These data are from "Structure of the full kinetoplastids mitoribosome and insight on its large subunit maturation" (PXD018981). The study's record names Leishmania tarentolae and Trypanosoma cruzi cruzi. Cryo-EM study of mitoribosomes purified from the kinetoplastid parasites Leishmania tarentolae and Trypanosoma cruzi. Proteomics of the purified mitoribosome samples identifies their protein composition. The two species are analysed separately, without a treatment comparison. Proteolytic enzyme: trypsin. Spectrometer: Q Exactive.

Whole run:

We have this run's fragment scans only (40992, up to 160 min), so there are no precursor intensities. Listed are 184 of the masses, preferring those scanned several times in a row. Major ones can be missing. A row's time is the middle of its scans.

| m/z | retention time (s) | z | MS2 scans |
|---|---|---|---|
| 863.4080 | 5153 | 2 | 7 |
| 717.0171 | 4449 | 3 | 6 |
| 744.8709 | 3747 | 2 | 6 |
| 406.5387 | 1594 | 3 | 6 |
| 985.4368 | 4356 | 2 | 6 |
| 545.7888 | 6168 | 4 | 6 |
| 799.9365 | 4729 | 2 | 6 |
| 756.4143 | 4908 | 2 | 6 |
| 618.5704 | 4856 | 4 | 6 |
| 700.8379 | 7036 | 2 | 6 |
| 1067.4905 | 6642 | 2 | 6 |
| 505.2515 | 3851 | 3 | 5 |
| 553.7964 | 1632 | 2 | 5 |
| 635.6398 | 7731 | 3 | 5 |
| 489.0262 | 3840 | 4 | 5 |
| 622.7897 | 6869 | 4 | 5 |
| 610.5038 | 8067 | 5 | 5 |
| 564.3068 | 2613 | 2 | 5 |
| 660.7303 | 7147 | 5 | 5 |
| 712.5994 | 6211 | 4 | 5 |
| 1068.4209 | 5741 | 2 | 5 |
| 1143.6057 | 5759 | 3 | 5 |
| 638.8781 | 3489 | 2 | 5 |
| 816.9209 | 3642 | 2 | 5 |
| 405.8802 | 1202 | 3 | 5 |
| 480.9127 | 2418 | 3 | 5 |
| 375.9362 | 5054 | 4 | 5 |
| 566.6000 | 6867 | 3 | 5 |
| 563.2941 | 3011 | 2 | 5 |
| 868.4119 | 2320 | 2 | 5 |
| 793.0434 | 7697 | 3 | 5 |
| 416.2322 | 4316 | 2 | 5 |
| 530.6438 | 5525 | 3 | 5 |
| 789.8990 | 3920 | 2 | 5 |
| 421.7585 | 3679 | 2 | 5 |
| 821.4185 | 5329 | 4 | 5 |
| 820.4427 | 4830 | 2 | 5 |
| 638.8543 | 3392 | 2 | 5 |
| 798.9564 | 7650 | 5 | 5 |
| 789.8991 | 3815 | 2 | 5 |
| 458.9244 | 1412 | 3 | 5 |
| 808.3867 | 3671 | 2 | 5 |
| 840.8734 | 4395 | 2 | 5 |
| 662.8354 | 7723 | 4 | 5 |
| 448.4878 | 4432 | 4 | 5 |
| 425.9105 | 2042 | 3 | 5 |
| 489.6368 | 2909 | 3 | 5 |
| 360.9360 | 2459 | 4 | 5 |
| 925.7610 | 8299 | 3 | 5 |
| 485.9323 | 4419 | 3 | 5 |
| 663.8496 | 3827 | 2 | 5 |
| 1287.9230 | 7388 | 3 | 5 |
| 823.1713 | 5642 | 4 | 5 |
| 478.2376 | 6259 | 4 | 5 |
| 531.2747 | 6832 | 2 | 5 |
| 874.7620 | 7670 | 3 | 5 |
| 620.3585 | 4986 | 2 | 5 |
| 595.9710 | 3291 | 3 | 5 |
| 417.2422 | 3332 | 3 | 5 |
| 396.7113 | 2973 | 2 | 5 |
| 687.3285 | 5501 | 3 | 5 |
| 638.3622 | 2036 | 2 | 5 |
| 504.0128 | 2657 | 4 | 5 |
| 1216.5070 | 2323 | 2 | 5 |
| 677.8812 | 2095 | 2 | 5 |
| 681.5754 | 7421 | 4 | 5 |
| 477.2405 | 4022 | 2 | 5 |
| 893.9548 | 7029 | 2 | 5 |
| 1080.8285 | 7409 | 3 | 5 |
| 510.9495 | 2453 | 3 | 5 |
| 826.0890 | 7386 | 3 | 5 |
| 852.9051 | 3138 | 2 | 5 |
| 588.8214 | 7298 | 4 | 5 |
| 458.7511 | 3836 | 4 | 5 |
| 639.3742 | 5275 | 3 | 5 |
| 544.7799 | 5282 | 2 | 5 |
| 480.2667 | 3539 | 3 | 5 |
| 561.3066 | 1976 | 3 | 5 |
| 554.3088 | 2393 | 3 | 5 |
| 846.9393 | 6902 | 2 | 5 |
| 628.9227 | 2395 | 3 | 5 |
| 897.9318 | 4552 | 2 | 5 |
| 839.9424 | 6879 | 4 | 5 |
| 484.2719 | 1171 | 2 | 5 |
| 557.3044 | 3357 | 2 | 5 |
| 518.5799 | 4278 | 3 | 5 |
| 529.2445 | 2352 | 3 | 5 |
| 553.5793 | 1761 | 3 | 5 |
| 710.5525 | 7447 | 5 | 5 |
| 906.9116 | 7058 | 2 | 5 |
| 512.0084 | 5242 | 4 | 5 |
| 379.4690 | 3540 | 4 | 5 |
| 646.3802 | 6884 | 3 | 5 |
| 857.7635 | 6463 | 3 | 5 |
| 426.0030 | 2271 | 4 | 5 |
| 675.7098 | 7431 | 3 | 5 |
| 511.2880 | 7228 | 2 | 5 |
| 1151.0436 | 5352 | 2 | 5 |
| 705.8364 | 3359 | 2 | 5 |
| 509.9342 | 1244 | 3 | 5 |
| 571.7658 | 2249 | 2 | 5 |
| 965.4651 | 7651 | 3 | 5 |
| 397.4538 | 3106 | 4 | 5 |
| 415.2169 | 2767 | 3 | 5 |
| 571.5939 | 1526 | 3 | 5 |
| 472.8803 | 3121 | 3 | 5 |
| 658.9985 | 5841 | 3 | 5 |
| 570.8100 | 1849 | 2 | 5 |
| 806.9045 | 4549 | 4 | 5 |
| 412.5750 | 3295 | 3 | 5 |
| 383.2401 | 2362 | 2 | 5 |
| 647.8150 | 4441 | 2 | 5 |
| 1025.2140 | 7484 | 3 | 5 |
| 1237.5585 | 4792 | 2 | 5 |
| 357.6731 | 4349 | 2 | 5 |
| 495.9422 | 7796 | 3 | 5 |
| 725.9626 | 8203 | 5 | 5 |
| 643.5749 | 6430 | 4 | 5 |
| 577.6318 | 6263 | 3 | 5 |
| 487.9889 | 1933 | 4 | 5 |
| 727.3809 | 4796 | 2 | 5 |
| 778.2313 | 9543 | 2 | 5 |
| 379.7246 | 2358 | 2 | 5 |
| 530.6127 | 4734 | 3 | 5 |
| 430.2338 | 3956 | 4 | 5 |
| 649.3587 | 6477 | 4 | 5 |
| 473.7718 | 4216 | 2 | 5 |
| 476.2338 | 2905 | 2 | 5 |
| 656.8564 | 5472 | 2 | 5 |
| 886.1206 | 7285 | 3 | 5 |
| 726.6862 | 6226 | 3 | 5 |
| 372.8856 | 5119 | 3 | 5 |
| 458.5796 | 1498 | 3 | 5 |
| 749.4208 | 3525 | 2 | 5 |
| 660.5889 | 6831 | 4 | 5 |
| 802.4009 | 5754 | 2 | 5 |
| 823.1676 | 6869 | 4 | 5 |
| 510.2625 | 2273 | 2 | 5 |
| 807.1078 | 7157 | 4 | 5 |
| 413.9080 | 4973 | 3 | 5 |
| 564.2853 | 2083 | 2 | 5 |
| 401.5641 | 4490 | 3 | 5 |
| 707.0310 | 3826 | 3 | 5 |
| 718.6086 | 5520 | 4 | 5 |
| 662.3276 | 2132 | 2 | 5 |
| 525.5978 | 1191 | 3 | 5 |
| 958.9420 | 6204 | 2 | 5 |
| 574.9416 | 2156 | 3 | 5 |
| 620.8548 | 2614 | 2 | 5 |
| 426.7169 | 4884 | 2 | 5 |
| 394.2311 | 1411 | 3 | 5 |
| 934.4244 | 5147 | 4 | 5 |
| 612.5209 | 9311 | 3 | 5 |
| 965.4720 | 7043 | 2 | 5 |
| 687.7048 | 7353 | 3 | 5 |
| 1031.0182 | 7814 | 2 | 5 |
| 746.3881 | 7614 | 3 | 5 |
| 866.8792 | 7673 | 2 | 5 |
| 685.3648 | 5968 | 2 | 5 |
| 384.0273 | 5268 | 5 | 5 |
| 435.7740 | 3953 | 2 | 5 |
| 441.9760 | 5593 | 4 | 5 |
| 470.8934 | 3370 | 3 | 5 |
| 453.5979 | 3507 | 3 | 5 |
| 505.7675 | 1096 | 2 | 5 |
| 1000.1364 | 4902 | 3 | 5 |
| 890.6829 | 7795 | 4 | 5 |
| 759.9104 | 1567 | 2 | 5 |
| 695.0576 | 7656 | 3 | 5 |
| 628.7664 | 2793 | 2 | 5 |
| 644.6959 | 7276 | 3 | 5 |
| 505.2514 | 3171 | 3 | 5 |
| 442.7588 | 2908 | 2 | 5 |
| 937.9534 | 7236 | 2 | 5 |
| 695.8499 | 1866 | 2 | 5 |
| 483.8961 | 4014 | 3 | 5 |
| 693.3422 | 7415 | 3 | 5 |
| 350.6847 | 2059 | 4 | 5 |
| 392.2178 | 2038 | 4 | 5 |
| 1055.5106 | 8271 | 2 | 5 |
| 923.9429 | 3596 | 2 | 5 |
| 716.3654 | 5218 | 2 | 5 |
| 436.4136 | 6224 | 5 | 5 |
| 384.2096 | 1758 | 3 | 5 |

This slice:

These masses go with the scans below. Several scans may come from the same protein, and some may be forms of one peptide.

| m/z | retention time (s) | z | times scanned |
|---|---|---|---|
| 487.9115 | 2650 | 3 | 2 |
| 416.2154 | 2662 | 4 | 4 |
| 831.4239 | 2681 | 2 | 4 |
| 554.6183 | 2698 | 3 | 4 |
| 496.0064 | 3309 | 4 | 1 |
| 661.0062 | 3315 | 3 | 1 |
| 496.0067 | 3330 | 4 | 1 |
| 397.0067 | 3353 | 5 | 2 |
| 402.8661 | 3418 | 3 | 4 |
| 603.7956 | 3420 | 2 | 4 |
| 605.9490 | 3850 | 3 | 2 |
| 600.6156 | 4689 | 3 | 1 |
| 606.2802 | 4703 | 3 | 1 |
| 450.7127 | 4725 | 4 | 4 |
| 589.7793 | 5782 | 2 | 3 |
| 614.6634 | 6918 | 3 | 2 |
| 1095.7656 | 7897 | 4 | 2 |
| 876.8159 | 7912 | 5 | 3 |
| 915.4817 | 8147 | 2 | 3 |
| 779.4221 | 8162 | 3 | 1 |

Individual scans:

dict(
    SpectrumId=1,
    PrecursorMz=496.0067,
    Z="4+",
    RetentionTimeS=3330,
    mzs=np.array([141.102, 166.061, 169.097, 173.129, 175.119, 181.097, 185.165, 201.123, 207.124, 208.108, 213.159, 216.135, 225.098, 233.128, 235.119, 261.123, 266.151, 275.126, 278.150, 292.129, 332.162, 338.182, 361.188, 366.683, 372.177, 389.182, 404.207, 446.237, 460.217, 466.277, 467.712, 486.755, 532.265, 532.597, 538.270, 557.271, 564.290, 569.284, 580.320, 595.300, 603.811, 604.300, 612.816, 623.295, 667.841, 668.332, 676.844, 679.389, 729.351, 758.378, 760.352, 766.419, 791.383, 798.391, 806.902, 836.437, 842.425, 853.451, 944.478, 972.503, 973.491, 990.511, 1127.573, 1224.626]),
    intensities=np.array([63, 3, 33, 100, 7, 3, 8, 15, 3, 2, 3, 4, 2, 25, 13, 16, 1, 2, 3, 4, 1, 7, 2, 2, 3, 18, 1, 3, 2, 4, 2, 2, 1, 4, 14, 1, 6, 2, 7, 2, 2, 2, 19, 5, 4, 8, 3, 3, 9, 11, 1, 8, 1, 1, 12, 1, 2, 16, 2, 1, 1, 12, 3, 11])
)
Peak assignments:
175.12	y1 +R
338.18	y2 +Y
466.28	y3 +K
580.32	y4 +N
679.39	y5 +V
766.42	y6 +S
853.45	y7 +S
990.51	y8 +H
1127.57	y9 +H
564.29	y9^2
1224.63	y10 +P
612.82	y10^2
676.84	y11^2 +Q
806.90	y13^2 +PY
538.27	y13^3
842.43	y14^2 +A
201.12	b2 +SL
758.38	b14^2
972.50	y8-18
486.76	y8-18^2
603.81	y10-18^2
604.30	y10-17^2
667.84	y11-18^2
668.33	y11-17^2
798.39	y13-17^2
836.44	b8-18
973.49	b9-18
173.13	a2
141.10	int PA-28
169.10	int PA
207.12	int PH-28
225.10	int HS
233.13	int PY-28
235.12	int PH
261.12	int PY
266.15	int PAP
275.13	int HH
292.13	int YQ
332.16	int APY
372.18	int PHH
389.18	int PYQ
460.22	int APYQ
557.27	int PAPYQ
623.30	int PYQPH
760.35	int PYQPHH
Proposed peptide: SLPAPYQPHHSSVNKYR
Conf.: almost certain

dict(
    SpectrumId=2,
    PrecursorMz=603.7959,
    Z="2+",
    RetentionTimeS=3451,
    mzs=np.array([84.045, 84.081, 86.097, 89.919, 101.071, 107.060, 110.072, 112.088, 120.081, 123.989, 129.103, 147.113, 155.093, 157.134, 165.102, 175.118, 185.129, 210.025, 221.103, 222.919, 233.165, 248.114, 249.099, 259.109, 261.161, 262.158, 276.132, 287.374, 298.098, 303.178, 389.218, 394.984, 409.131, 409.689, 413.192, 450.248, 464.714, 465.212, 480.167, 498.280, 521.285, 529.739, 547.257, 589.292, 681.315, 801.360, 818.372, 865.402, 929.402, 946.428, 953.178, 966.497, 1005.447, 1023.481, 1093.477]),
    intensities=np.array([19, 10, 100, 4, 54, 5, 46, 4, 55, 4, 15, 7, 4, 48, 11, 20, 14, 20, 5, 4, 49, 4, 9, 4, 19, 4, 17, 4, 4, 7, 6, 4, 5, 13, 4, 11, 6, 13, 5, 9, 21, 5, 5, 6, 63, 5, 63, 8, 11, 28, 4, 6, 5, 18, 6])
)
Peak assignments:
175.12	y1 +R
303.18	y2 +Q
450.25	y3 +F
521.29	y4 +A
681.32	y5 +C[+57.0215]
818.37	y6 +H
409.69	y6^2
946.43	y7 +Q
547.26	y8^2 +F
261.16	b2 +IF
389.22	b3 +Q
801.36	y6-17
929.40	y7-17
465.21	y7-17^2
233.17	a2
276.13	int FQ
298.10	int HC[+57.0215]
413.19	int FQH
84.05	immonium Q-17
86.10	immonium L/I
101.07	immonium Q
110.07	immonium H
112.09	immonium R-17
120.08	immonium F
Proposed peptide: IFQHC[+57.0215]AFQR
Conf.: almost certain

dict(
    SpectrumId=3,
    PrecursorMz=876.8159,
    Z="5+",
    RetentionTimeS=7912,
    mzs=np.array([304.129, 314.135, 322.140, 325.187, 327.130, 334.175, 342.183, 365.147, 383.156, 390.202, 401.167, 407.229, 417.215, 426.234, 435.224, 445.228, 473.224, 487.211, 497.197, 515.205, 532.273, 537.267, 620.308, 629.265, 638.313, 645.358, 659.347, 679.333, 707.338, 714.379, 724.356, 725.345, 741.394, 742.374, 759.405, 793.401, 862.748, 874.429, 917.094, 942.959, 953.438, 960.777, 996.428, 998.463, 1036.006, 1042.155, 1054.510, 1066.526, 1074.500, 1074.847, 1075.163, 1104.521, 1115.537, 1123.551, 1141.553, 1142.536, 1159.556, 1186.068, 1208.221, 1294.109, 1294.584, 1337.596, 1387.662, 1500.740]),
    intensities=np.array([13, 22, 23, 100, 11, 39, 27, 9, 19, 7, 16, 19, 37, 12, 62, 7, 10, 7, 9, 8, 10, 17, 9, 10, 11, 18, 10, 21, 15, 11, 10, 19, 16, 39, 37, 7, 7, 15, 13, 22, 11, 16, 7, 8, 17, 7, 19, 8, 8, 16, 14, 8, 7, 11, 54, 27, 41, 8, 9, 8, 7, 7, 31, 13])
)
Peak assignments:
659.35	y6
679.33	y12^2
874.43	y15^2 +YNL
942.96	y16^2 +H
1036.01	y17^2 +W
1104.52	y18^2 +H
1186.07	y19^2 +Y
862.75	y21^3 +SQ
917.09	y22^3 +Y
960.78	y23^3 +M
998.46	y24^3 +L
1042.16	y25^3 +M
1074.50	y26^3 +P
334.18	b3 +LGY
435.22	b4 +T
532.27	b5 +P
645.36	b6 +I
759.41	b7 +N
1159.56	b11
1387.66	b13 +PM
1500.74	b14 +L
1115.54	y10-17
417.22	b4-18
741.39	b7-18
742.37	b7-17
1054.51	b10-18
1141.55	b11-18
1142.54	b11-17
407.23	a4
304.13	int GYT-18
314.14	int PDT
322.14	int GYT
325.19	int PIN
327.13	int NPD
342.18	int PML
401.17	int PDTS
426.23	int TPIN
473.22	int PMLM
487.21	int YHW
537.27	int PINPD
638.31	int PINPDT
Proposed peptide: LGYTPINPDTSPMLMYSQYHWHYNLPQGMERPSSVNR
Conf.: almost certain

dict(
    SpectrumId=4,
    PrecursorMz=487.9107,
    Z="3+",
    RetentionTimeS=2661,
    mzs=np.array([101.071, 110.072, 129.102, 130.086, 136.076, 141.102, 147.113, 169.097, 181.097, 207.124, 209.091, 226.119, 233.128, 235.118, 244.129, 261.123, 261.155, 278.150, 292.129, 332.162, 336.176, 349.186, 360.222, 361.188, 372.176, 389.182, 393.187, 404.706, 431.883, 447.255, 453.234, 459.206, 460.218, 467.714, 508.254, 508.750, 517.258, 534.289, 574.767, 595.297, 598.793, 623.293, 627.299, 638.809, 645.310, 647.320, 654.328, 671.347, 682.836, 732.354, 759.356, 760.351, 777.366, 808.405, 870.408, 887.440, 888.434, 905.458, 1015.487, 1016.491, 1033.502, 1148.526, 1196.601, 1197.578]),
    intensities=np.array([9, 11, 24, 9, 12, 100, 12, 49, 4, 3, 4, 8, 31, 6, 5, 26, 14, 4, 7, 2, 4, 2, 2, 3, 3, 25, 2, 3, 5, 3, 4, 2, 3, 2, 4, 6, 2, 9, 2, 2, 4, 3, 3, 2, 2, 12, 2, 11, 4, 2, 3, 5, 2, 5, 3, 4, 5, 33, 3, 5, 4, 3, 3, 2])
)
Peak assignments:
147.11	y1 +K
261.16	y2 +N
360.22	y3 +V
447.26	y4 +S
534.29	y5 +S
671.35	y6 +H
336.18	y6^2
808.41	y7 +H
404.71	y7^2
905.46	y8 +P
453.23	y8^2
517.26	y9^2 +Q
598.79	y10^2 +Y
647.32	y11^2 +P
431.88	y11^3
682.84	y12^2 +A
169.10	b2 +PA
654.33	b6
129.10	y1-18
130.09	y1-17
244.13	y2-17
887.44	y8-18
888.43	y8-17
1016.49	y9-17
508.25	y9-18^2
508.75	y9-17^2
638.81	y11-17^2
141.10	a2
207.12	int PH-28
226.12	int QP
233.13	int PY-28
235.12	int PH
261.12	int PY
292.13	int YQ
332.16	int APY
372.18	int PHH
389.18	int PYQ
459.21	int PHHS
460.22	int APYQ
623.29	int PYQPH
645.31	int PHHSSV
760.35	int PYQPHH
101.07	immonium Q
110.07	immonium H
136.08	immonium Y
Proposed peptide: PAPYQPHHSSVNK
Conf.: almost certain

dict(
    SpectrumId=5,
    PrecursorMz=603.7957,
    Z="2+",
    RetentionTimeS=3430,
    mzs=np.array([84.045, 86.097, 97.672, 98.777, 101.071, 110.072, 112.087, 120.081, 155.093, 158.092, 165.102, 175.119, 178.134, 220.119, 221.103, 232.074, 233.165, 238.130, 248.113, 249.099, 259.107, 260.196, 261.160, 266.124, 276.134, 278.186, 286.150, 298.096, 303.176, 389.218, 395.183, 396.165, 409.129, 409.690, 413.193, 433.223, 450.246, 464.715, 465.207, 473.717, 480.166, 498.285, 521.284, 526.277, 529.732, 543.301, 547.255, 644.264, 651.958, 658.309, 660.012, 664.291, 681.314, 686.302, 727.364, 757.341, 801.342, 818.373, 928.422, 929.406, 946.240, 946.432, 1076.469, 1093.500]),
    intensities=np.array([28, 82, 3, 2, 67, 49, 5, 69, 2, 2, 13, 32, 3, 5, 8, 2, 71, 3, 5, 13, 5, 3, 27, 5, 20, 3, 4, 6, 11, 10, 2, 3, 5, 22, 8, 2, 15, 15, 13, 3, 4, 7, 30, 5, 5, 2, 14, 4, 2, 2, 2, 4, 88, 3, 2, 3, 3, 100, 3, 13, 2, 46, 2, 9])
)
The same precursor as scan 2 and at about the same time. The peaks in common include that scan's y2, y3, y4, y5, y6, y6^2, y7 and y8^2.
Peak assignments:
175.12	y1 +R
303.18	y2 +Q
450.25	y3 +F
521.28	y4 +A
681.31	y5 +C[+57.0215]
818.37	y6 +H
409.69	y6^2
946.43	y7 +Q
473.72	y7^2
1093.50	y8 +F
547.26	y8^2
261.16	b2 +IF
389.22	b3 +Q
526.28	b4 +H
686.30	b5 +C[+57.0215]
757.34	b6 +A
158.09	y1-17
286.15	y2-17
433.22	y3-17
664.29	y5-17
801.34	y6-17
929.41	y7-17
465.21	y7-17^2
1076.47	y8-17
233.17	a2
498.29	a4
658.31	a5
232.07	int C[+57.0215]A
238.13	int QH-28
266.12	int QH
276.13	int FQ
298.10	int HC[+57.0215]
413.19	int FQH
84.05	immonium Q-17
86.10	immonium L/I
101.07	immonium Q
110.07	immonium H
112.09	immonium R-17
120.08	immonium F
Proposed peptide: IFQHC[+57.0215]AFQR
Conf.: almost certain

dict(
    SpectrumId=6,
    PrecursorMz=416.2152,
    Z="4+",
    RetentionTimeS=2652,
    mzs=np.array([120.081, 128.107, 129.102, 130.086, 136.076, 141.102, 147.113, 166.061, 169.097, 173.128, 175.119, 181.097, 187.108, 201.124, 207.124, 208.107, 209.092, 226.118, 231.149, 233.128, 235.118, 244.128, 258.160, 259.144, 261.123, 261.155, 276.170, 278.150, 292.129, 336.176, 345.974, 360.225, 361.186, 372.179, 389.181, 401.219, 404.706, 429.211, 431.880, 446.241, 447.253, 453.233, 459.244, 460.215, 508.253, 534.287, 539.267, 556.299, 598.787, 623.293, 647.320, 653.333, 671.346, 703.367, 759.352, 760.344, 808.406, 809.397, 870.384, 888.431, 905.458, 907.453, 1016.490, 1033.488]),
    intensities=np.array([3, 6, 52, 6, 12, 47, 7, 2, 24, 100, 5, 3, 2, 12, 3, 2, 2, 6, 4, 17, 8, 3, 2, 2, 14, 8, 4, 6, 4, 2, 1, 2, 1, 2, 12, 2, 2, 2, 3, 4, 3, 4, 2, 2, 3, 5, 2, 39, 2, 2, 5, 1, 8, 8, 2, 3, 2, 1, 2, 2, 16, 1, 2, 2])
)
Relative to scan 4, this peptide measures about 200.12 Da heavier. The peaks in common include scan 4's y6^2, y7, y7^2, y8, y8^2, y10^2, y11^2 and y11^3.
Peak assignments:
147.11	y1 +K
261.16	y2 +N
360.23	y3 +V
447.25	y4 +S
534.29	y5 +S
671.35	y6 +H
336.18	y6^2
808.41	y7 +H
404.71	y7^2
905.46	y8 +P
453.23	y8^2
598.79	y10^2 +YQ
647.32	y11^2 +P
431.88	y11^3
201.12	b2 +SL
129.10	y1-18
130.09	y1-17
244.13	y2-17
653.33	y6-18
888.43	y8-17
1016.49	y9-17
508.25	y9-18^2
173.13	a2
141.10	int PA-28
169.10	int PA
187.11	int SV
207.12	int PH-28
226.12	int QP
233.13	int PY-28
235.12	int PH
261.12	int PY
292.13	int YQ
372.18	int PHH
389.18	int PYQ
429.21	int PAPY
460.22	int APYQ
623.29	int PYQPH
136.08	immonium Y
Proposed peptide: SLPAPYQPHHSSVNK
Conf.: almost certain

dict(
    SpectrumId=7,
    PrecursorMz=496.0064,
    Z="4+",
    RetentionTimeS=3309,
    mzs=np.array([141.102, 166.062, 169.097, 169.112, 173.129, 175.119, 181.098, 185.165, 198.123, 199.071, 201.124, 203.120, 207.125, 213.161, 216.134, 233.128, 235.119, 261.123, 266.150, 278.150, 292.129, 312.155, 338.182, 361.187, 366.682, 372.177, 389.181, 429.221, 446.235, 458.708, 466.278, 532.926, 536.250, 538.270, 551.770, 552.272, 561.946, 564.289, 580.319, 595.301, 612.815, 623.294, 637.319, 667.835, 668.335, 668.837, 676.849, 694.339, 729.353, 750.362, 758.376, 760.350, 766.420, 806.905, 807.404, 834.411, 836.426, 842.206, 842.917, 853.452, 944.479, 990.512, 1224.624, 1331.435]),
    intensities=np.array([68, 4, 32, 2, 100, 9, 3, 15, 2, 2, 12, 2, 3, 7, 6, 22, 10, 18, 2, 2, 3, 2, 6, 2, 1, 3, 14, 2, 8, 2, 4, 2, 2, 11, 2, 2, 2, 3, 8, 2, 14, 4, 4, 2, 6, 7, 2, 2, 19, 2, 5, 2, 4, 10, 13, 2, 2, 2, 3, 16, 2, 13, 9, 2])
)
Same precursor as scan 1 and at about the same time. The peaks in common include scan 1's y7, y8, y9^2, y10, y10^2, y11^2, y13^2 and y13^3.
Peak assignments:
175.12	y1 +R
338.18	y2 +Y
466.28	y3 +K
580.32	y4 +N
766.42	y6 +SV
853.45	y7 +S
990.51	y8 +H
564.29	y9^2 +H
1224.62	y10 +P
612.82	y10^2
676.85	y11^2 +Q
806.91	y13^2 +PY
538.27	y13^3
561.95	y14^3 +A
201.12	b2 +SL
758.38	b14^2
667.84	y11-18^2
668.34	y11-17^2
836.43	b8-18
173.13	a2
141.10	int PA-28
169.10	int PA
207.13	int PH-28
233.13	int PY-28
235.12	int PH
261.12	int PY
266.15	int PAP
292.13	int YQ
372.18	int PHH
389.18	int PYQ
623.29	int PYQPH
760.35	int PYQPHH
668.84	y11-17^2 13C
807.40	y13^2 13C
Proposed peptide: SLPAPYQPHHSSVNKYR
Conf.: almost certain

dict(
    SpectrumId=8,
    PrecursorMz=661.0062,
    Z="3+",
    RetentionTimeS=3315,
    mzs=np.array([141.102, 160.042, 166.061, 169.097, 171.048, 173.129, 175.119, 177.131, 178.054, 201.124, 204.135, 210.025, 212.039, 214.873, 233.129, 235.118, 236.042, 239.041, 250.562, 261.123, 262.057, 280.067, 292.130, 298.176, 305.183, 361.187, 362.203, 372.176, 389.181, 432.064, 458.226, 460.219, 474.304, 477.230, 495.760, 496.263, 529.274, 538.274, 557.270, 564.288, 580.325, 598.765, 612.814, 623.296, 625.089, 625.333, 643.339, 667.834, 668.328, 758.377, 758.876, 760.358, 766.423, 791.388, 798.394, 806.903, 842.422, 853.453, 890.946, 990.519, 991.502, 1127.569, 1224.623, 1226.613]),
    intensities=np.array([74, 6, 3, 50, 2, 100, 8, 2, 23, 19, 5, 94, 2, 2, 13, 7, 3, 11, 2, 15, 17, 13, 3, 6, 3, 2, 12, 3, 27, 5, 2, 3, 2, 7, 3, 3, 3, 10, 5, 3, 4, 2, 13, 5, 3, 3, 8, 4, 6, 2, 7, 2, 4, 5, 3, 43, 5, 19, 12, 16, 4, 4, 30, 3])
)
The same neutral mass as scan 7, at another charge and at about the same time. Shared peaks include that scan's y4, y6, y7, y8, y9^2, y10, y10^2 and y13^2.
Peak assignments:
175.12	y1 +R
580.33	y4 +NKY
766.42	y6 +SV
853.45	y7 +S
990.52	y8 +H
495.76	y8^2
1127.57	y9 +H
564.29	y9^2
1224.62	y10 +P
612.81	y10^2
806.90	y13^2 +PYQ
842.42	y14^2 +A
890.95	y15^2 +P
201.12	b2 +SL
298.18	b3 +P
991.50	b9
758.38	b14^2
667.83	y11-18^2
668.33	y11-17^2
798.39	y13-17^2
173.13	a2
372.18	int PHH
389.18	int PYQ
460.22	int APYQ
557.27	int PAPYQ
623.30	int PYQPH
760.36	int PYQPHH
496.26	y8^2 13C
Proposed peptide: SLPAPYQPHHSSVNKYR
Conf.: almost certain

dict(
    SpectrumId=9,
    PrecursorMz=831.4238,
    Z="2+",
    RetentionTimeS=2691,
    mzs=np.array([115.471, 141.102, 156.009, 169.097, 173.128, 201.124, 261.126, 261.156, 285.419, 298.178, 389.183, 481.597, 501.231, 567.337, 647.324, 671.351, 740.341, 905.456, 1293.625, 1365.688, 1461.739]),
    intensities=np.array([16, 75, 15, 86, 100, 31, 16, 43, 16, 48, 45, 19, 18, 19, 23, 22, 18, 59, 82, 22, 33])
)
The same neutral mass as scan 6, in a different charge state. Recurring here: scan 6's b2, y2, y6, y8 and y11^2.
Peak assignments:
261.16	y2 +NK
671.35	y6
905.46	y8 +PH
1293.63	y11 +PYQ
647.32	y11^2
1461.74	y13 +PA
201.12	b2 +SL
298.18	b3 +P
173.13	a2
141.10	int PA-28
169.10	int PA
261.13	int PY
389.18	int PYQ
Proposed peptide: SLPAPYQPHHSSVNK
Conf.: highly likely

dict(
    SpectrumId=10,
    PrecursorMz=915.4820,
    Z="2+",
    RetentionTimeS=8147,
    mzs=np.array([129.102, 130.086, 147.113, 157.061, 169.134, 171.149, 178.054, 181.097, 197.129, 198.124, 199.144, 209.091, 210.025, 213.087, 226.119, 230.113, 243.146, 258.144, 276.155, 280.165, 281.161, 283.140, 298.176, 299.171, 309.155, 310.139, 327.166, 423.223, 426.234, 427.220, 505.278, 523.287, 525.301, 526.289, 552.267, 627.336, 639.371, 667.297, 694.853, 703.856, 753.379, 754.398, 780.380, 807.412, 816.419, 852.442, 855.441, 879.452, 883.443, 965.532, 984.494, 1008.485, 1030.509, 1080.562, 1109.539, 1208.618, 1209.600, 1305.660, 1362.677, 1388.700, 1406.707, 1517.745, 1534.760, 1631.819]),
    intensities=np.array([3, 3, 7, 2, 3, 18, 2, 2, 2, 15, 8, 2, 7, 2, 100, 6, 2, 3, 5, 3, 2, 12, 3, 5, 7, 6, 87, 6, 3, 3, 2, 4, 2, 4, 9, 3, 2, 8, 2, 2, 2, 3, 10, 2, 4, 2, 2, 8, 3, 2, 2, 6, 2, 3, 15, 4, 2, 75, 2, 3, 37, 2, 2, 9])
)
Peak assignments:
147.11	y1 +K
276.16	y2 +E
423.22	y3 +F
552.27	y4 +E
667.30	y5 +D
780.38	y6 +I
879.45	y7 +V
1008.49	y8 +E
1109.54	y9 +T
1208.62	y10 +V
1305.66	y11 +P
1406.71	y12 +T
703.86	y12^2
1534.76	y13 +Q
1631.82	y14 +P
816.42	y14^2
199.14	b2 +VV
525.30	b5 +PQT
129.10	y1-18
130.09	y1-17
258.14	y2-18
1388.70	y12-18
694.85	y12-18^2
1517.75	y13-17
807.41	y14-18^2
171.15	a2
169.13	int VP-28
197.13	int VP
198.12	int PQ-28
226.12	int PQ
230.11	int QT
280.17	int TPV-18
298.18	int TPV
309.16	int PQT-18
327.17	int PQT
426.23	int VPQT
427.22	int PVTE
523.29	int PQTPV
526.29	int PVTEV
639.37	int PVTEVI
Proposed peptide: VVPQTPVTEVIDEFEK
Conf.: almost certain

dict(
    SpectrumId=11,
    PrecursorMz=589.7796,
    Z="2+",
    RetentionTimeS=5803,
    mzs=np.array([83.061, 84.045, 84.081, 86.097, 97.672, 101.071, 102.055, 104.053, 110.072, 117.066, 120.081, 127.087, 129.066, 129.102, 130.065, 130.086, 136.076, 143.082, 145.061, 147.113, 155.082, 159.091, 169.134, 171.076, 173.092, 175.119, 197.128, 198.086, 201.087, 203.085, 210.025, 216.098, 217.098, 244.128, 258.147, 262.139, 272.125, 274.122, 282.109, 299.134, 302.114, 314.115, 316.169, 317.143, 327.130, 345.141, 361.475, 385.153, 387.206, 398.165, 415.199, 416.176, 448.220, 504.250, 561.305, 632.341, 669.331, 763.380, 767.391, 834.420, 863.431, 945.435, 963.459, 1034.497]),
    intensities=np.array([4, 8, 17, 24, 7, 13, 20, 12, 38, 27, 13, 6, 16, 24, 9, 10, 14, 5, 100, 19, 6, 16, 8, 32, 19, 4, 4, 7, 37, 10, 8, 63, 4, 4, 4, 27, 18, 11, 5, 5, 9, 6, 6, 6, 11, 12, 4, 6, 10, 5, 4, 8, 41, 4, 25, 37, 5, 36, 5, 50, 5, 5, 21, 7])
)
Peak assignments:
147.11	y1 +K
262.14	y2 +D
448.22	y3 +W
561.31	y4 +L
632.34	y5 +A
763.38	y6 +M
834.42	y7 +A
963.46	y8 +E
1034.50	y9 +A
145.06	b2 +SG
216.10	b3 +A
345.14	b4 +E
416.18	b5 +A
129.10	y1-18
130.09	y1-17
244.13	y2-18
198.09	b3-18
327.13	b4-18
398.17	b5-18
117.07	a2
317.14	a4
101.07	int GA-28
129.07	int GA
173.09	int AE-28
201.09	int AE
203.09	int AM
272.13	int AEA
274.12	int AMA
302.11	int WD
316.17	int MAL
387.21	int AMAL
415.20	int LWD
84.05	immonium E-18
84.08	immonium K-17
86.10	immonium L/I
102.06	immonium E
104.05	immonium M
159.09	immonium W
Proposed peptide: SGAEAMALWDK
Conf.: almost certain

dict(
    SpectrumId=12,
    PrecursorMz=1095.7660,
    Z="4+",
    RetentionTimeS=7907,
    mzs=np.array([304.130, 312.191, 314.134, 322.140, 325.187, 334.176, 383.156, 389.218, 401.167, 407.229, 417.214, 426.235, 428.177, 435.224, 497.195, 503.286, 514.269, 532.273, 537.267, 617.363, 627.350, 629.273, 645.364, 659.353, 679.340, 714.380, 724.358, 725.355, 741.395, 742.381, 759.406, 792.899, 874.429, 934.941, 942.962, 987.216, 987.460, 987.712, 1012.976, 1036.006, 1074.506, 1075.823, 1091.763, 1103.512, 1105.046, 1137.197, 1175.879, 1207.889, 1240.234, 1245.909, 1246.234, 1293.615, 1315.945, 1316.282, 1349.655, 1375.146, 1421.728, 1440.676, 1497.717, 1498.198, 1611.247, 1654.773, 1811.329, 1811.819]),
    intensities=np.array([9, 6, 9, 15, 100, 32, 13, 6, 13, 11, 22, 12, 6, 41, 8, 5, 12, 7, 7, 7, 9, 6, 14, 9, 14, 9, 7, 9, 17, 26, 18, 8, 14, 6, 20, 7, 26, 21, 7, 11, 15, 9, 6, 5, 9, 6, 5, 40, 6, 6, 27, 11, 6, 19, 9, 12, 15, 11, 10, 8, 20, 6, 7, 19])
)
The same neutral mass as scan 3, in a different charge state and at about the same time. The peaks in common include scan 3's b6, b7, y6, y12^2, y15^2, y16^2, y17^2 and y26^3.
Peak assignments:
659.35	y6
679.34	y12^2
792.90	y14^2 +NL
874.43	y15^2 +Y
942.96	y16^2 +H
1036.01	y17^2 +W
1293.62	y21^2
1375.15	y22^2 +Y
1440.68	y23^2 +M
1611.25	y26^2 +PML
1074.51	y26^3
1654.77	y27^2 +S
1103.51	y27^3
1137.20	y28^3 +T
1811.33	y30^2 +PD
1207.89	y30^3
1245.91	y31^3 +N
1315.95	y33^3 +PI
1349.66	y34^3 +T
334.18	b3 +LGY
435.22	b4 +T
532.27	b5 +P
645.36	b6 +I
759.41	b7 +N
417.21	b4-18
514.27	b5-18
627.35	b6-18
741.40	b7-18
742.38	b7-17
407.23	a4
617.36	a6
304.13	int GYT-18
312.19	int TPI
314.13	int PDT
322.14	int GYT
325.19	int PIN
401.17	int PDTS
426.24	int TPIN
428.18	int NPDT
537.27	int PINPD
1316.28	y33^3 13C
1811.82	y30^2 13C
Proposed peptide: LGYTPINPDTSPMLMYSQYHWHYNLPQGMERPSSVNR
Conf.: highly likely

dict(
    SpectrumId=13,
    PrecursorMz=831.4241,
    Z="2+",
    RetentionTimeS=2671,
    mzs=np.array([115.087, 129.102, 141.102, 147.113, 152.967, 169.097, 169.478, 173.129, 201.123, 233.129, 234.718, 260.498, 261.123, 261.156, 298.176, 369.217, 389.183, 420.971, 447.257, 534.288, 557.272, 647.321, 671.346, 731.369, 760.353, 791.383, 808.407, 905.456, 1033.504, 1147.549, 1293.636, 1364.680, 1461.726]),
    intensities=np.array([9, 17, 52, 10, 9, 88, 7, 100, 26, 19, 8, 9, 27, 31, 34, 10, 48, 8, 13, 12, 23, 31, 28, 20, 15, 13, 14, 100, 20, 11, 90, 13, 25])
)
Same precursor as scan 9 and at about the same time. The peaks in common include scan 9's b2, b3, y2, y6, y8, y11, y11^2 and y13.
Peak assignments:
147.11	y1 +K
261.16	y2 +N
447.26	y4 +SV
534.29	y5 +S
671.35	y6 +H
808.41	y7 +H
905.46	y8 +P
1293.64	y11 +PYQ
647.32	y11^2
1364.68	y12 +A
1461.73	y13 +P
731.37	y13^2
201.12	b2 +SL
298.18	b3 +P
369.22	b4 +A
129.10	y1-18
791.38	y7-17
173.13	a2
141.10	int PA-28
169.10	int PA
233.13	int PY-28
261.12	int PY
389.18	int PYQ
557.27	int PAPYQ
760.35	int PYQPHH
Proposed peptide: SLPAPYQPHHSSVNK
Conf.: almost certain

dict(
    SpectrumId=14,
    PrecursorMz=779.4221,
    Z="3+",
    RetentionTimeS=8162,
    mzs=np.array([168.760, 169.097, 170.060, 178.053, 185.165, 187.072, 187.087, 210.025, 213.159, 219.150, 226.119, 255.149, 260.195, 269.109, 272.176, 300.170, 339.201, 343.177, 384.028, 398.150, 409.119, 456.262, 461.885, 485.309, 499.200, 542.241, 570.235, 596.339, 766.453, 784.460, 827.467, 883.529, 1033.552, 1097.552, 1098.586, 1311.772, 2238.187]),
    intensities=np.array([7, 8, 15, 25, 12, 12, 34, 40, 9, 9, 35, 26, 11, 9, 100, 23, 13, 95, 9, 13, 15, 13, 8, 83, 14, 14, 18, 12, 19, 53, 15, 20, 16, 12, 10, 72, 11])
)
Peak assignments:
260.20	y2 +LK
485.31	y4 +PQ
784.46	y7 +GLE
883.53	y8 +V
1311.77	y12
343.18	b3 +GVW
456.26	b4 +I
596.34	y5-18
766.45	y7-18
169.10	int PA
185.17	int LV-28
213.16	int LV
226.12	int PQ
269.11	int MH
272.18	int WI-28
300.17	int WI
398.15	int EMH
499.20	int TEMH
Proposed peptide: GVWIATEMHPAFLVGLEPQLK
Conf.: highly likely

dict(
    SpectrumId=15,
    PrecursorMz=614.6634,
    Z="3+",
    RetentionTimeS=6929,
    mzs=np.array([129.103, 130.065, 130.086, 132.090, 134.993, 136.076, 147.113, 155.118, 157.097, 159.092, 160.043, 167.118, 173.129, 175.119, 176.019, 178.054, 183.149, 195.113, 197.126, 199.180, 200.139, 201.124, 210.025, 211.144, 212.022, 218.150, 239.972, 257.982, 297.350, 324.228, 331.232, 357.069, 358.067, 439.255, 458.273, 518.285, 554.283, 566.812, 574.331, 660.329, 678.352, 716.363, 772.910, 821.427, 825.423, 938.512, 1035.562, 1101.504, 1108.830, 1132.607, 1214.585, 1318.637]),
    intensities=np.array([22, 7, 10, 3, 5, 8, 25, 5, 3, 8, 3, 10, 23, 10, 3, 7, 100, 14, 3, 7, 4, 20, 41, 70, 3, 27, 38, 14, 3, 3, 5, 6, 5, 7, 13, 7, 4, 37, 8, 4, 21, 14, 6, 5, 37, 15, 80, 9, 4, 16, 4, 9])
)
Peak assignments:
147.11	y1 +K
218.15	y2 +A
331.23	y3 +L
574.33	y5 +GW
1318.64	y12
716.36	y13^2 +I
772.91	y14^2 +L
821.43	y15^2 +P
201.12	b2 +LS
129.10	y1-18
130.09	y1-17
200.14	y2-18
173.13	a2
159.09	immonium W
Proposed peptide: LSPLIDDTAARDGWLAK
Conf.: almost certain

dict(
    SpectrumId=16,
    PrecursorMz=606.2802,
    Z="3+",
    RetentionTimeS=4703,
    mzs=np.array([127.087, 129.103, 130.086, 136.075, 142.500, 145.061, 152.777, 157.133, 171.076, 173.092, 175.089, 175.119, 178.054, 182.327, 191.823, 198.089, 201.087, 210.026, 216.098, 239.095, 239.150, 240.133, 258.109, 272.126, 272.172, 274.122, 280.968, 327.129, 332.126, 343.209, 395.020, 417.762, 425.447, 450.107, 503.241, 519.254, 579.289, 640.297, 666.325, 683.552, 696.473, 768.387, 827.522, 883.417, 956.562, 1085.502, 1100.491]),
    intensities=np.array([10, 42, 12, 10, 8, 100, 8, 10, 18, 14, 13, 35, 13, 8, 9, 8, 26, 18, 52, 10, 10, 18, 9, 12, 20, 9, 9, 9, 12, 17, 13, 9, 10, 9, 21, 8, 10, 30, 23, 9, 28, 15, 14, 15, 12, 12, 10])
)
Peak assignments:
175.12	y1 +R
272.17	y2 +P
343.21	y3 +A
503.24	y4 +C[+57.0215]
640.30	y5 +H
768.39	y6 +K
883.42	y7 +D
145.06	b2 +SG
216.10	b3 +A
198.09	b3-18
327.13	b4-18
173.09	int AE-28
201.09	int AE
258.11	int GAE
272.13	int AEA
Proposed peptide: SGAEAM[+15.9949]ALWDKHC[+57.0215]APR as its M+1 isotope
Conf.: highly likely
Not ruled out: SGAEAMALW[+15.9949]DKHC[+57.0215]APR as its M+1 isotope (less likely)
Positional isomers that this scan does not fully resolve.

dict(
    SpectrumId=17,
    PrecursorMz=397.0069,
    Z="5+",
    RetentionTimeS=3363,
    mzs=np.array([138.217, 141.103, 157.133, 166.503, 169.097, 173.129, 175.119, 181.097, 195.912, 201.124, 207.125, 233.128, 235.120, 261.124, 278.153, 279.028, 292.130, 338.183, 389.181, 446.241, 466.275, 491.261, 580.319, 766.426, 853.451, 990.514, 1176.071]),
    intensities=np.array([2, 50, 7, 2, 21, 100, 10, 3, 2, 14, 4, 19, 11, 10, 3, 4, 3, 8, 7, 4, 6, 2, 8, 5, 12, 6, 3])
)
The same neutral mass as scan 1, in a different charge state. Recurring here: scan 1's b2, y1, y2, y4, y6, y7 and y8.
Peak assignments:
175.12	y1 +R
338.18	y2 +Y
580.32	y4 +NK
766.43	y6 +SV
853.45	y7 +S
990.51	y8 +H
201.12	b2 +SL
466.28	b5 +PAP
173.13	a2
141.10	int PA-28
169.10	int PA
207.13	int PH-28
233.13	int PY-28
235.12	int PH
261.12	int PY
292.13	int YQ
389.18	int PYQ
Proposed peptide: SLPAPYQPHHSSVNKYR
Conf.: almost certain

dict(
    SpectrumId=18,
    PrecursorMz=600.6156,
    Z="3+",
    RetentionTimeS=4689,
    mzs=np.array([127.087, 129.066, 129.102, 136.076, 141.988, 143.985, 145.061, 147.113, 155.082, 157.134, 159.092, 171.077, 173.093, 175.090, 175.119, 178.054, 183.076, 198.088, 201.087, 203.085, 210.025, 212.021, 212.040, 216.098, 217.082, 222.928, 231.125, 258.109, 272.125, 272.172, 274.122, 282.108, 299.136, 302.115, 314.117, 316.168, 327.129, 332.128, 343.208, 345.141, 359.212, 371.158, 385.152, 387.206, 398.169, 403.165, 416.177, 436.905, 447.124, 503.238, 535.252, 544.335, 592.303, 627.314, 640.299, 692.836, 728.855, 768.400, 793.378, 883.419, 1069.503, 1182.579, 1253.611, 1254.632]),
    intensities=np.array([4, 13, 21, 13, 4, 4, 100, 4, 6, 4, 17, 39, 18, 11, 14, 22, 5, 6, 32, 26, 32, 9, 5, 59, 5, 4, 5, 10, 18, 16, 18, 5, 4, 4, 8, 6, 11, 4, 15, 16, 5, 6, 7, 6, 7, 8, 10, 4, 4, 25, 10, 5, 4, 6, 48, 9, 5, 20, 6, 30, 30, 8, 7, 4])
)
Relative to scan 11, this peptide measures about 621.28 Da heavier. The peaks in common include that scan's b2, b3, b4 and b5. Moved by the same mass: that scan's y1 to 768.40 (y6 here), y2 to 883.42 (y7 here), y3 to 1069.50 (y8 here), y4 to 1182.58 (y9 here), y5 to 1253.61 (y10 here).
Peak assignments:
175.12	y1 +R
272.17	y2 +P
343.21	y3 +A
503.24	y4 +C[+57.0215]
640.30	y5 +H
768.40	y6 +K
883.42	y7 +D
1069.50	y8 +W
535.25	y8^2
1182.58	y9 +L
1253.61	y10 +A
627.31	y10^2
692.84	y11^2 +M
145.06	b2 +SG
216.10	b3 +A
345.14	b4 +E
416.18	b5 +A
198.09	b3-18
327.13	b4-18
398.17	b5-18
129.07	int GA
173.09	int AE-28
175.09	int AM-28
183.08	int AE-18
201.09	int AE
203.09	int AM
258.11	int GAE
272.13	int AEA
274.12	int AMA
302.12	int WD
314.12	int EAM-18
316.17	int MAL
332.13	int EAM
387.21	int AMAL
403.17	int AEAM
159.09	immonium W
Proposed peptide: SGAEAMALWDKHC[+57.0215]APR
Conf.: almost certain

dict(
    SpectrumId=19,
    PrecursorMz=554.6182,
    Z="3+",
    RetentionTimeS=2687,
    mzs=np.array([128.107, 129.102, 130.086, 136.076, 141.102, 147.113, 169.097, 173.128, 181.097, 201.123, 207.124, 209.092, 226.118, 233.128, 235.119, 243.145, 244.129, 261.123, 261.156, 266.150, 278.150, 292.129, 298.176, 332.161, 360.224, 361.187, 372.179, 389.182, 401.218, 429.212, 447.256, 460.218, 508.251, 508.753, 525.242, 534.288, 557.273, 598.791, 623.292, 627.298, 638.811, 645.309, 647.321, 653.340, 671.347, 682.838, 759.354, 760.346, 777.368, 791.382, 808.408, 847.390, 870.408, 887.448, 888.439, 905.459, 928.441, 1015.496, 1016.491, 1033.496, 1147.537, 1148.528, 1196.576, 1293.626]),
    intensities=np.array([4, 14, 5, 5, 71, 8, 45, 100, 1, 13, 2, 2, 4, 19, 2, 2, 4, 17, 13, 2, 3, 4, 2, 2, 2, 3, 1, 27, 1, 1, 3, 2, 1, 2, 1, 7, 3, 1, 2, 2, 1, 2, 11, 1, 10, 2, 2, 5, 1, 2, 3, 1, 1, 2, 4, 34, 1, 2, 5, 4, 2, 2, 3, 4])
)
The same neutral mass as scan 9, at another charge and at about the same time. Recurring here: scan 9's b2, b3, y2, y6, y8, y11 and y11^2.
Peak assignments:
147.11	y1 +K
261.16	y2 +N
360.22	y3 +V
447.26	y4 +S
534.29	y5 +S
671.35	y6 +H
808.41	y7 +H
905.46	y8 +P
1196.58	y10 +YQ
598.79	y10^2
1293.63	y11 +P
647.32	y11^2
682.84	y12^2 +A
201.12	b2 +SL
298.18	b3 +P
129.10	y1-18
130.09	y1-17
243.15	y2-18
244.13	y2-17
653.34	y6-18
791.38	y7-17
887.45	y8-18
888.44	y8-17
1016.49	y9-17
508.75	y9-17^2
638.81	y11-17^2
173.13	a2
141.10	int PA-28
169.10	int PA
207.12	int PH-28
226.12	int QP
233.13	int PY-28
235.12	int PH
261.12	int PY
266.15	int PAP
292.13	int YQ
332.16	int APY
372.18	int PHH
389.18	int PYQ
429.21	int PAPY
460.22	int APYQ
557.27	int PAPYQ
623.29	int PYQPH
645.31	int PHHSSV
136.08	immonium Y
Proposed peptide: SLPAPYQPHHSSVNK
Conf.: almost certain

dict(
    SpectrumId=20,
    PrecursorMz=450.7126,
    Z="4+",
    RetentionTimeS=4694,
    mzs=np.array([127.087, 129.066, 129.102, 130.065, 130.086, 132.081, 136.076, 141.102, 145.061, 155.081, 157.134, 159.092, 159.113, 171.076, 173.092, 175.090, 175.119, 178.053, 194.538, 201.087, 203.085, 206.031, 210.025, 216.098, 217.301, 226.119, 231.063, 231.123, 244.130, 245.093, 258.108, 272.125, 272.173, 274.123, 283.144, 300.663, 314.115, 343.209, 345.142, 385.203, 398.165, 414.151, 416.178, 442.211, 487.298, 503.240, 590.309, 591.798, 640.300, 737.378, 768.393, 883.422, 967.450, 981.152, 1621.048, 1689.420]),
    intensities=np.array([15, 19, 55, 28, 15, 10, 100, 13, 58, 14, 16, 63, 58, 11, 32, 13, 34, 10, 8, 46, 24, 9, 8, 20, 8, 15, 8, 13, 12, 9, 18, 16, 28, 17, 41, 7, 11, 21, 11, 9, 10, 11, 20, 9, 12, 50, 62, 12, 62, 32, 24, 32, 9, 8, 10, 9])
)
The same neutral mass as scan 18, at another charge and at about the same time. Shared peaks include scan 18's b5, y1, y2, y3, y4, y5, y6 and y7.
Peak assignments:
175.12	y1 +R
272.17	y2 +P
343.21	y3 +A
503.24	y4 +C[+57.0215]
640.30	y5 +H
768.39	y6 +K
883.42	y7 +D
442.21	y7^2
591.80	y9^2 +LW
145.06	b2 +SG
216.10	b3 +A
345.14	b4 +E
416.18	b5 +A
398.17	b5-18
258.11	int GAE
272.13	int AEA
274.12	int AMA
159.09	immonium W
Proposed peptide: SGAEAMALWDKHC[+57.0215]APR
Conf.: almost certain

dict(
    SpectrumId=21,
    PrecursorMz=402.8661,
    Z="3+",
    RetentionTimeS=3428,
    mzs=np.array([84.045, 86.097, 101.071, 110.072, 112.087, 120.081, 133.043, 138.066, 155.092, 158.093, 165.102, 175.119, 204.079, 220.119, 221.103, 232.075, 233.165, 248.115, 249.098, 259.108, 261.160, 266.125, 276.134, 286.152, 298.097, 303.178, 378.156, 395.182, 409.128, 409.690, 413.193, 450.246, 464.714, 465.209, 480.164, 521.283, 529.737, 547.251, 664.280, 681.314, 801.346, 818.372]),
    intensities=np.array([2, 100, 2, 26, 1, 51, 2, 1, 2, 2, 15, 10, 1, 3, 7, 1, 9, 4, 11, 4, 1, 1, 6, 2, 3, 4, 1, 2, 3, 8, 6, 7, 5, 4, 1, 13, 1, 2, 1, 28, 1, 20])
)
The same neutral mass as scan 5, at another charge and at about the same time. Shared peaks include that scan's y1, y2, y3, y4, y5, y6, y6^2 and y8^2.
Peak assignments:
175.12	y1 +R
303.18	y2 +Q
450.25	y3 +F
521.28	y4 +A
681.31	y5 +C[+57.0215]
818.37	y6 +H
409.69	y6^2
547.25	y8^2 +FQ
261.16	b2 +IF
158.09	y1-17
286.15	y2-17
801.35	y6-17
465.21	y7-17^2
233.17	a2
204.08	int C[+57.0215]A-28
232.08	int C[+57.0215]A
266.13	int QH
276.13	int FQ
298.10	int HC[+57.0215]
413.19	int FQH
84.05	immonium Q-17
86.10	immonium L/I
101.07	immonium Q
110.07	immonium H
112.09	immonium R-17
120.08	immonium F
133.04	immonium C(cam)
Proposed peptide: IFQHC[+57.0215]AFQR
Conf.: almost certain

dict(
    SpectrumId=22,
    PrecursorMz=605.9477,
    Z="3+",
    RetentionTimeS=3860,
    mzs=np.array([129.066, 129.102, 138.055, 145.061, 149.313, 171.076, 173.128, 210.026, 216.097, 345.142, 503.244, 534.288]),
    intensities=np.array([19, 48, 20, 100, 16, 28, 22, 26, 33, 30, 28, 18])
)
Relative to scan 18, this peptide measures about 16.00 Da heavier. Recurring here: scan 18's b2, b3, b4 and y4.
Peak assignments:
503.24	y4
145.06	b2 +SG
216.10	b3 +A
345.14	b4 +E
129.07	int GA
Proposed peptide: SGAEAM[+15.9949]ALWDKHC[+57.0215]APR
Conf.: highly likely

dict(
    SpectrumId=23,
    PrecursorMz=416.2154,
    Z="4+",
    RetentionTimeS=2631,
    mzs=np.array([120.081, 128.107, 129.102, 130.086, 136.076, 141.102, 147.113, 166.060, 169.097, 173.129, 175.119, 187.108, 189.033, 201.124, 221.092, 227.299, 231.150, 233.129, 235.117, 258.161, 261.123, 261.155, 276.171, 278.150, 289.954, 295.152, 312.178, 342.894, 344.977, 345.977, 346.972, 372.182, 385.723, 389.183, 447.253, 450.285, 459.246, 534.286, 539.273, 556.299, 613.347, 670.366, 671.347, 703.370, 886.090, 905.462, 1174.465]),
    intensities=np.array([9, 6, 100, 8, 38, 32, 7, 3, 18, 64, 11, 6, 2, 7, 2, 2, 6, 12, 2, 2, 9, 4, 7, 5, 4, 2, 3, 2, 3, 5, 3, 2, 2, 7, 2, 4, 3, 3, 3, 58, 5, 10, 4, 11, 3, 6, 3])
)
The same neutral mass as scan 19, in a different charge state. The peaks in common include that scan's b2, y1, y2, y4, y5, y6 and y8.
Peak assignments:
147.11	y1 +K
261.16	y2 +N
447.25	y4 +SV
534.29	y5 +S
671.35	y6 +H
905.46	y8 +PH
201.12	b2 +SL
129.10	y1-18
130.09	y1-17
173.13	a2
389.18	int PYQ
136.08	immonium Y
Proposed peptide: SLPAPYQPHHSSVNK
Conf.: almost certain

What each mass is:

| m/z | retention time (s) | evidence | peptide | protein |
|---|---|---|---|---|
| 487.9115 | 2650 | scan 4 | PAPYQPHHSSVNK | Uncharacterized protein (A0A640KLP6) |
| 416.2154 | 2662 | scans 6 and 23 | SLPAPYQPHHSSVNK | Uncharacterized protein (A0A640KLP6) |
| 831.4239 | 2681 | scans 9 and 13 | SLPAPYQPHHSSVNK | Uncharacterized protein (A0A640KLP6) |
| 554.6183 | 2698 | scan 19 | SLPAPYQPHHSSVNK | Uncharacterized protein (A0A640KLP6) |
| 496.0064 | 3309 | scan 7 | SLPAPYQPHHSSVNKYR | Uncharacterized protein (A0A640KLP6) |
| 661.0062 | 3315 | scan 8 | SLPAPYQPHHSSVNKYR | Uncharacterized protein (A0A640KLP6) |
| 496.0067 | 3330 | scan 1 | SLPAPYQPHHSSVNKYR | Uncharacterized protein (A0A640KLP6) |
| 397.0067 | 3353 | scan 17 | SLPAPYQPHHSSVNKYR | Uncharacterized protein (A0A640KLP6) |
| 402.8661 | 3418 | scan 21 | IFQHC[+57.0215]AFQR | Uncharacterized protein (A0A640KLP6) |
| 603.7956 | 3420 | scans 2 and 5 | IFQHC[+57.0215]AFQR | Uncharacterized protein (A0A640KLP6) |
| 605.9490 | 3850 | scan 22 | SGAEAM[+15.9949]ALWDKHC[+57.0215]APR | Uncharacterized protein (A0A640KLP6) |
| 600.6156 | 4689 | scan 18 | SGAEAMALWDKHC[+57.0215]APR | Uncharacterized protein (A0A640KLP6) |
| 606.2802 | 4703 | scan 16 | SGAEAM[+15.9949]ALWDKHC[+57.0215]APR as its M+1 isotope (site uncertain) | Uncharacterized protein (A0A640KLP6) |
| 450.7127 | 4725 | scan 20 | SGAEAMALWDKHC[+57.0215]APR | Uncharacterized protein (A0A640KLP6) |
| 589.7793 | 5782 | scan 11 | SGAEAMALWDK | Uncharacterized protein (A0A640KLP6) |
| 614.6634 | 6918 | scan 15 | LSPLIDDTAARDGWLAK | Uncharacterized protein (A0A640KLP6) |
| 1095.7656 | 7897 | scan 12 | LGYTPINPDTSPMLMYSQYHWHYNLPQGMERPSSVNR | Uncharacterized protein (A0A640KLP6) |
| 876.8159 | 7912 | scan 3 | LGYTPINPDTSPMLMYSQYHWHYNLPQGMERPSSVNR | Uncharacterized protein (A0A640KLP6) |
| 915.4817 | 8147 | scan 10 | VVPQTPVTEVIDEFEK | Uncharacterized protein (A0A640KLP6) |
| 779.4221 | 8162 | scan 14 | GVWIATEMHPAFLVGLEPQLK | Uncharacterized protein (A0A640KLP6) |

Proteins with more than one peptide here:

- Scans 1, 2, 3, 4, 5, 6, 7, 8, 9, 10, 11, 12, 13, 14, 15, 16, 17, 18, 19, 20, 21, 22 and 23: 10 peptides of Uncharacterized protein (LtaPh_3007200, A0A640KLP6). These scans cover residues 10-84 and 91-148 of its 397 residues.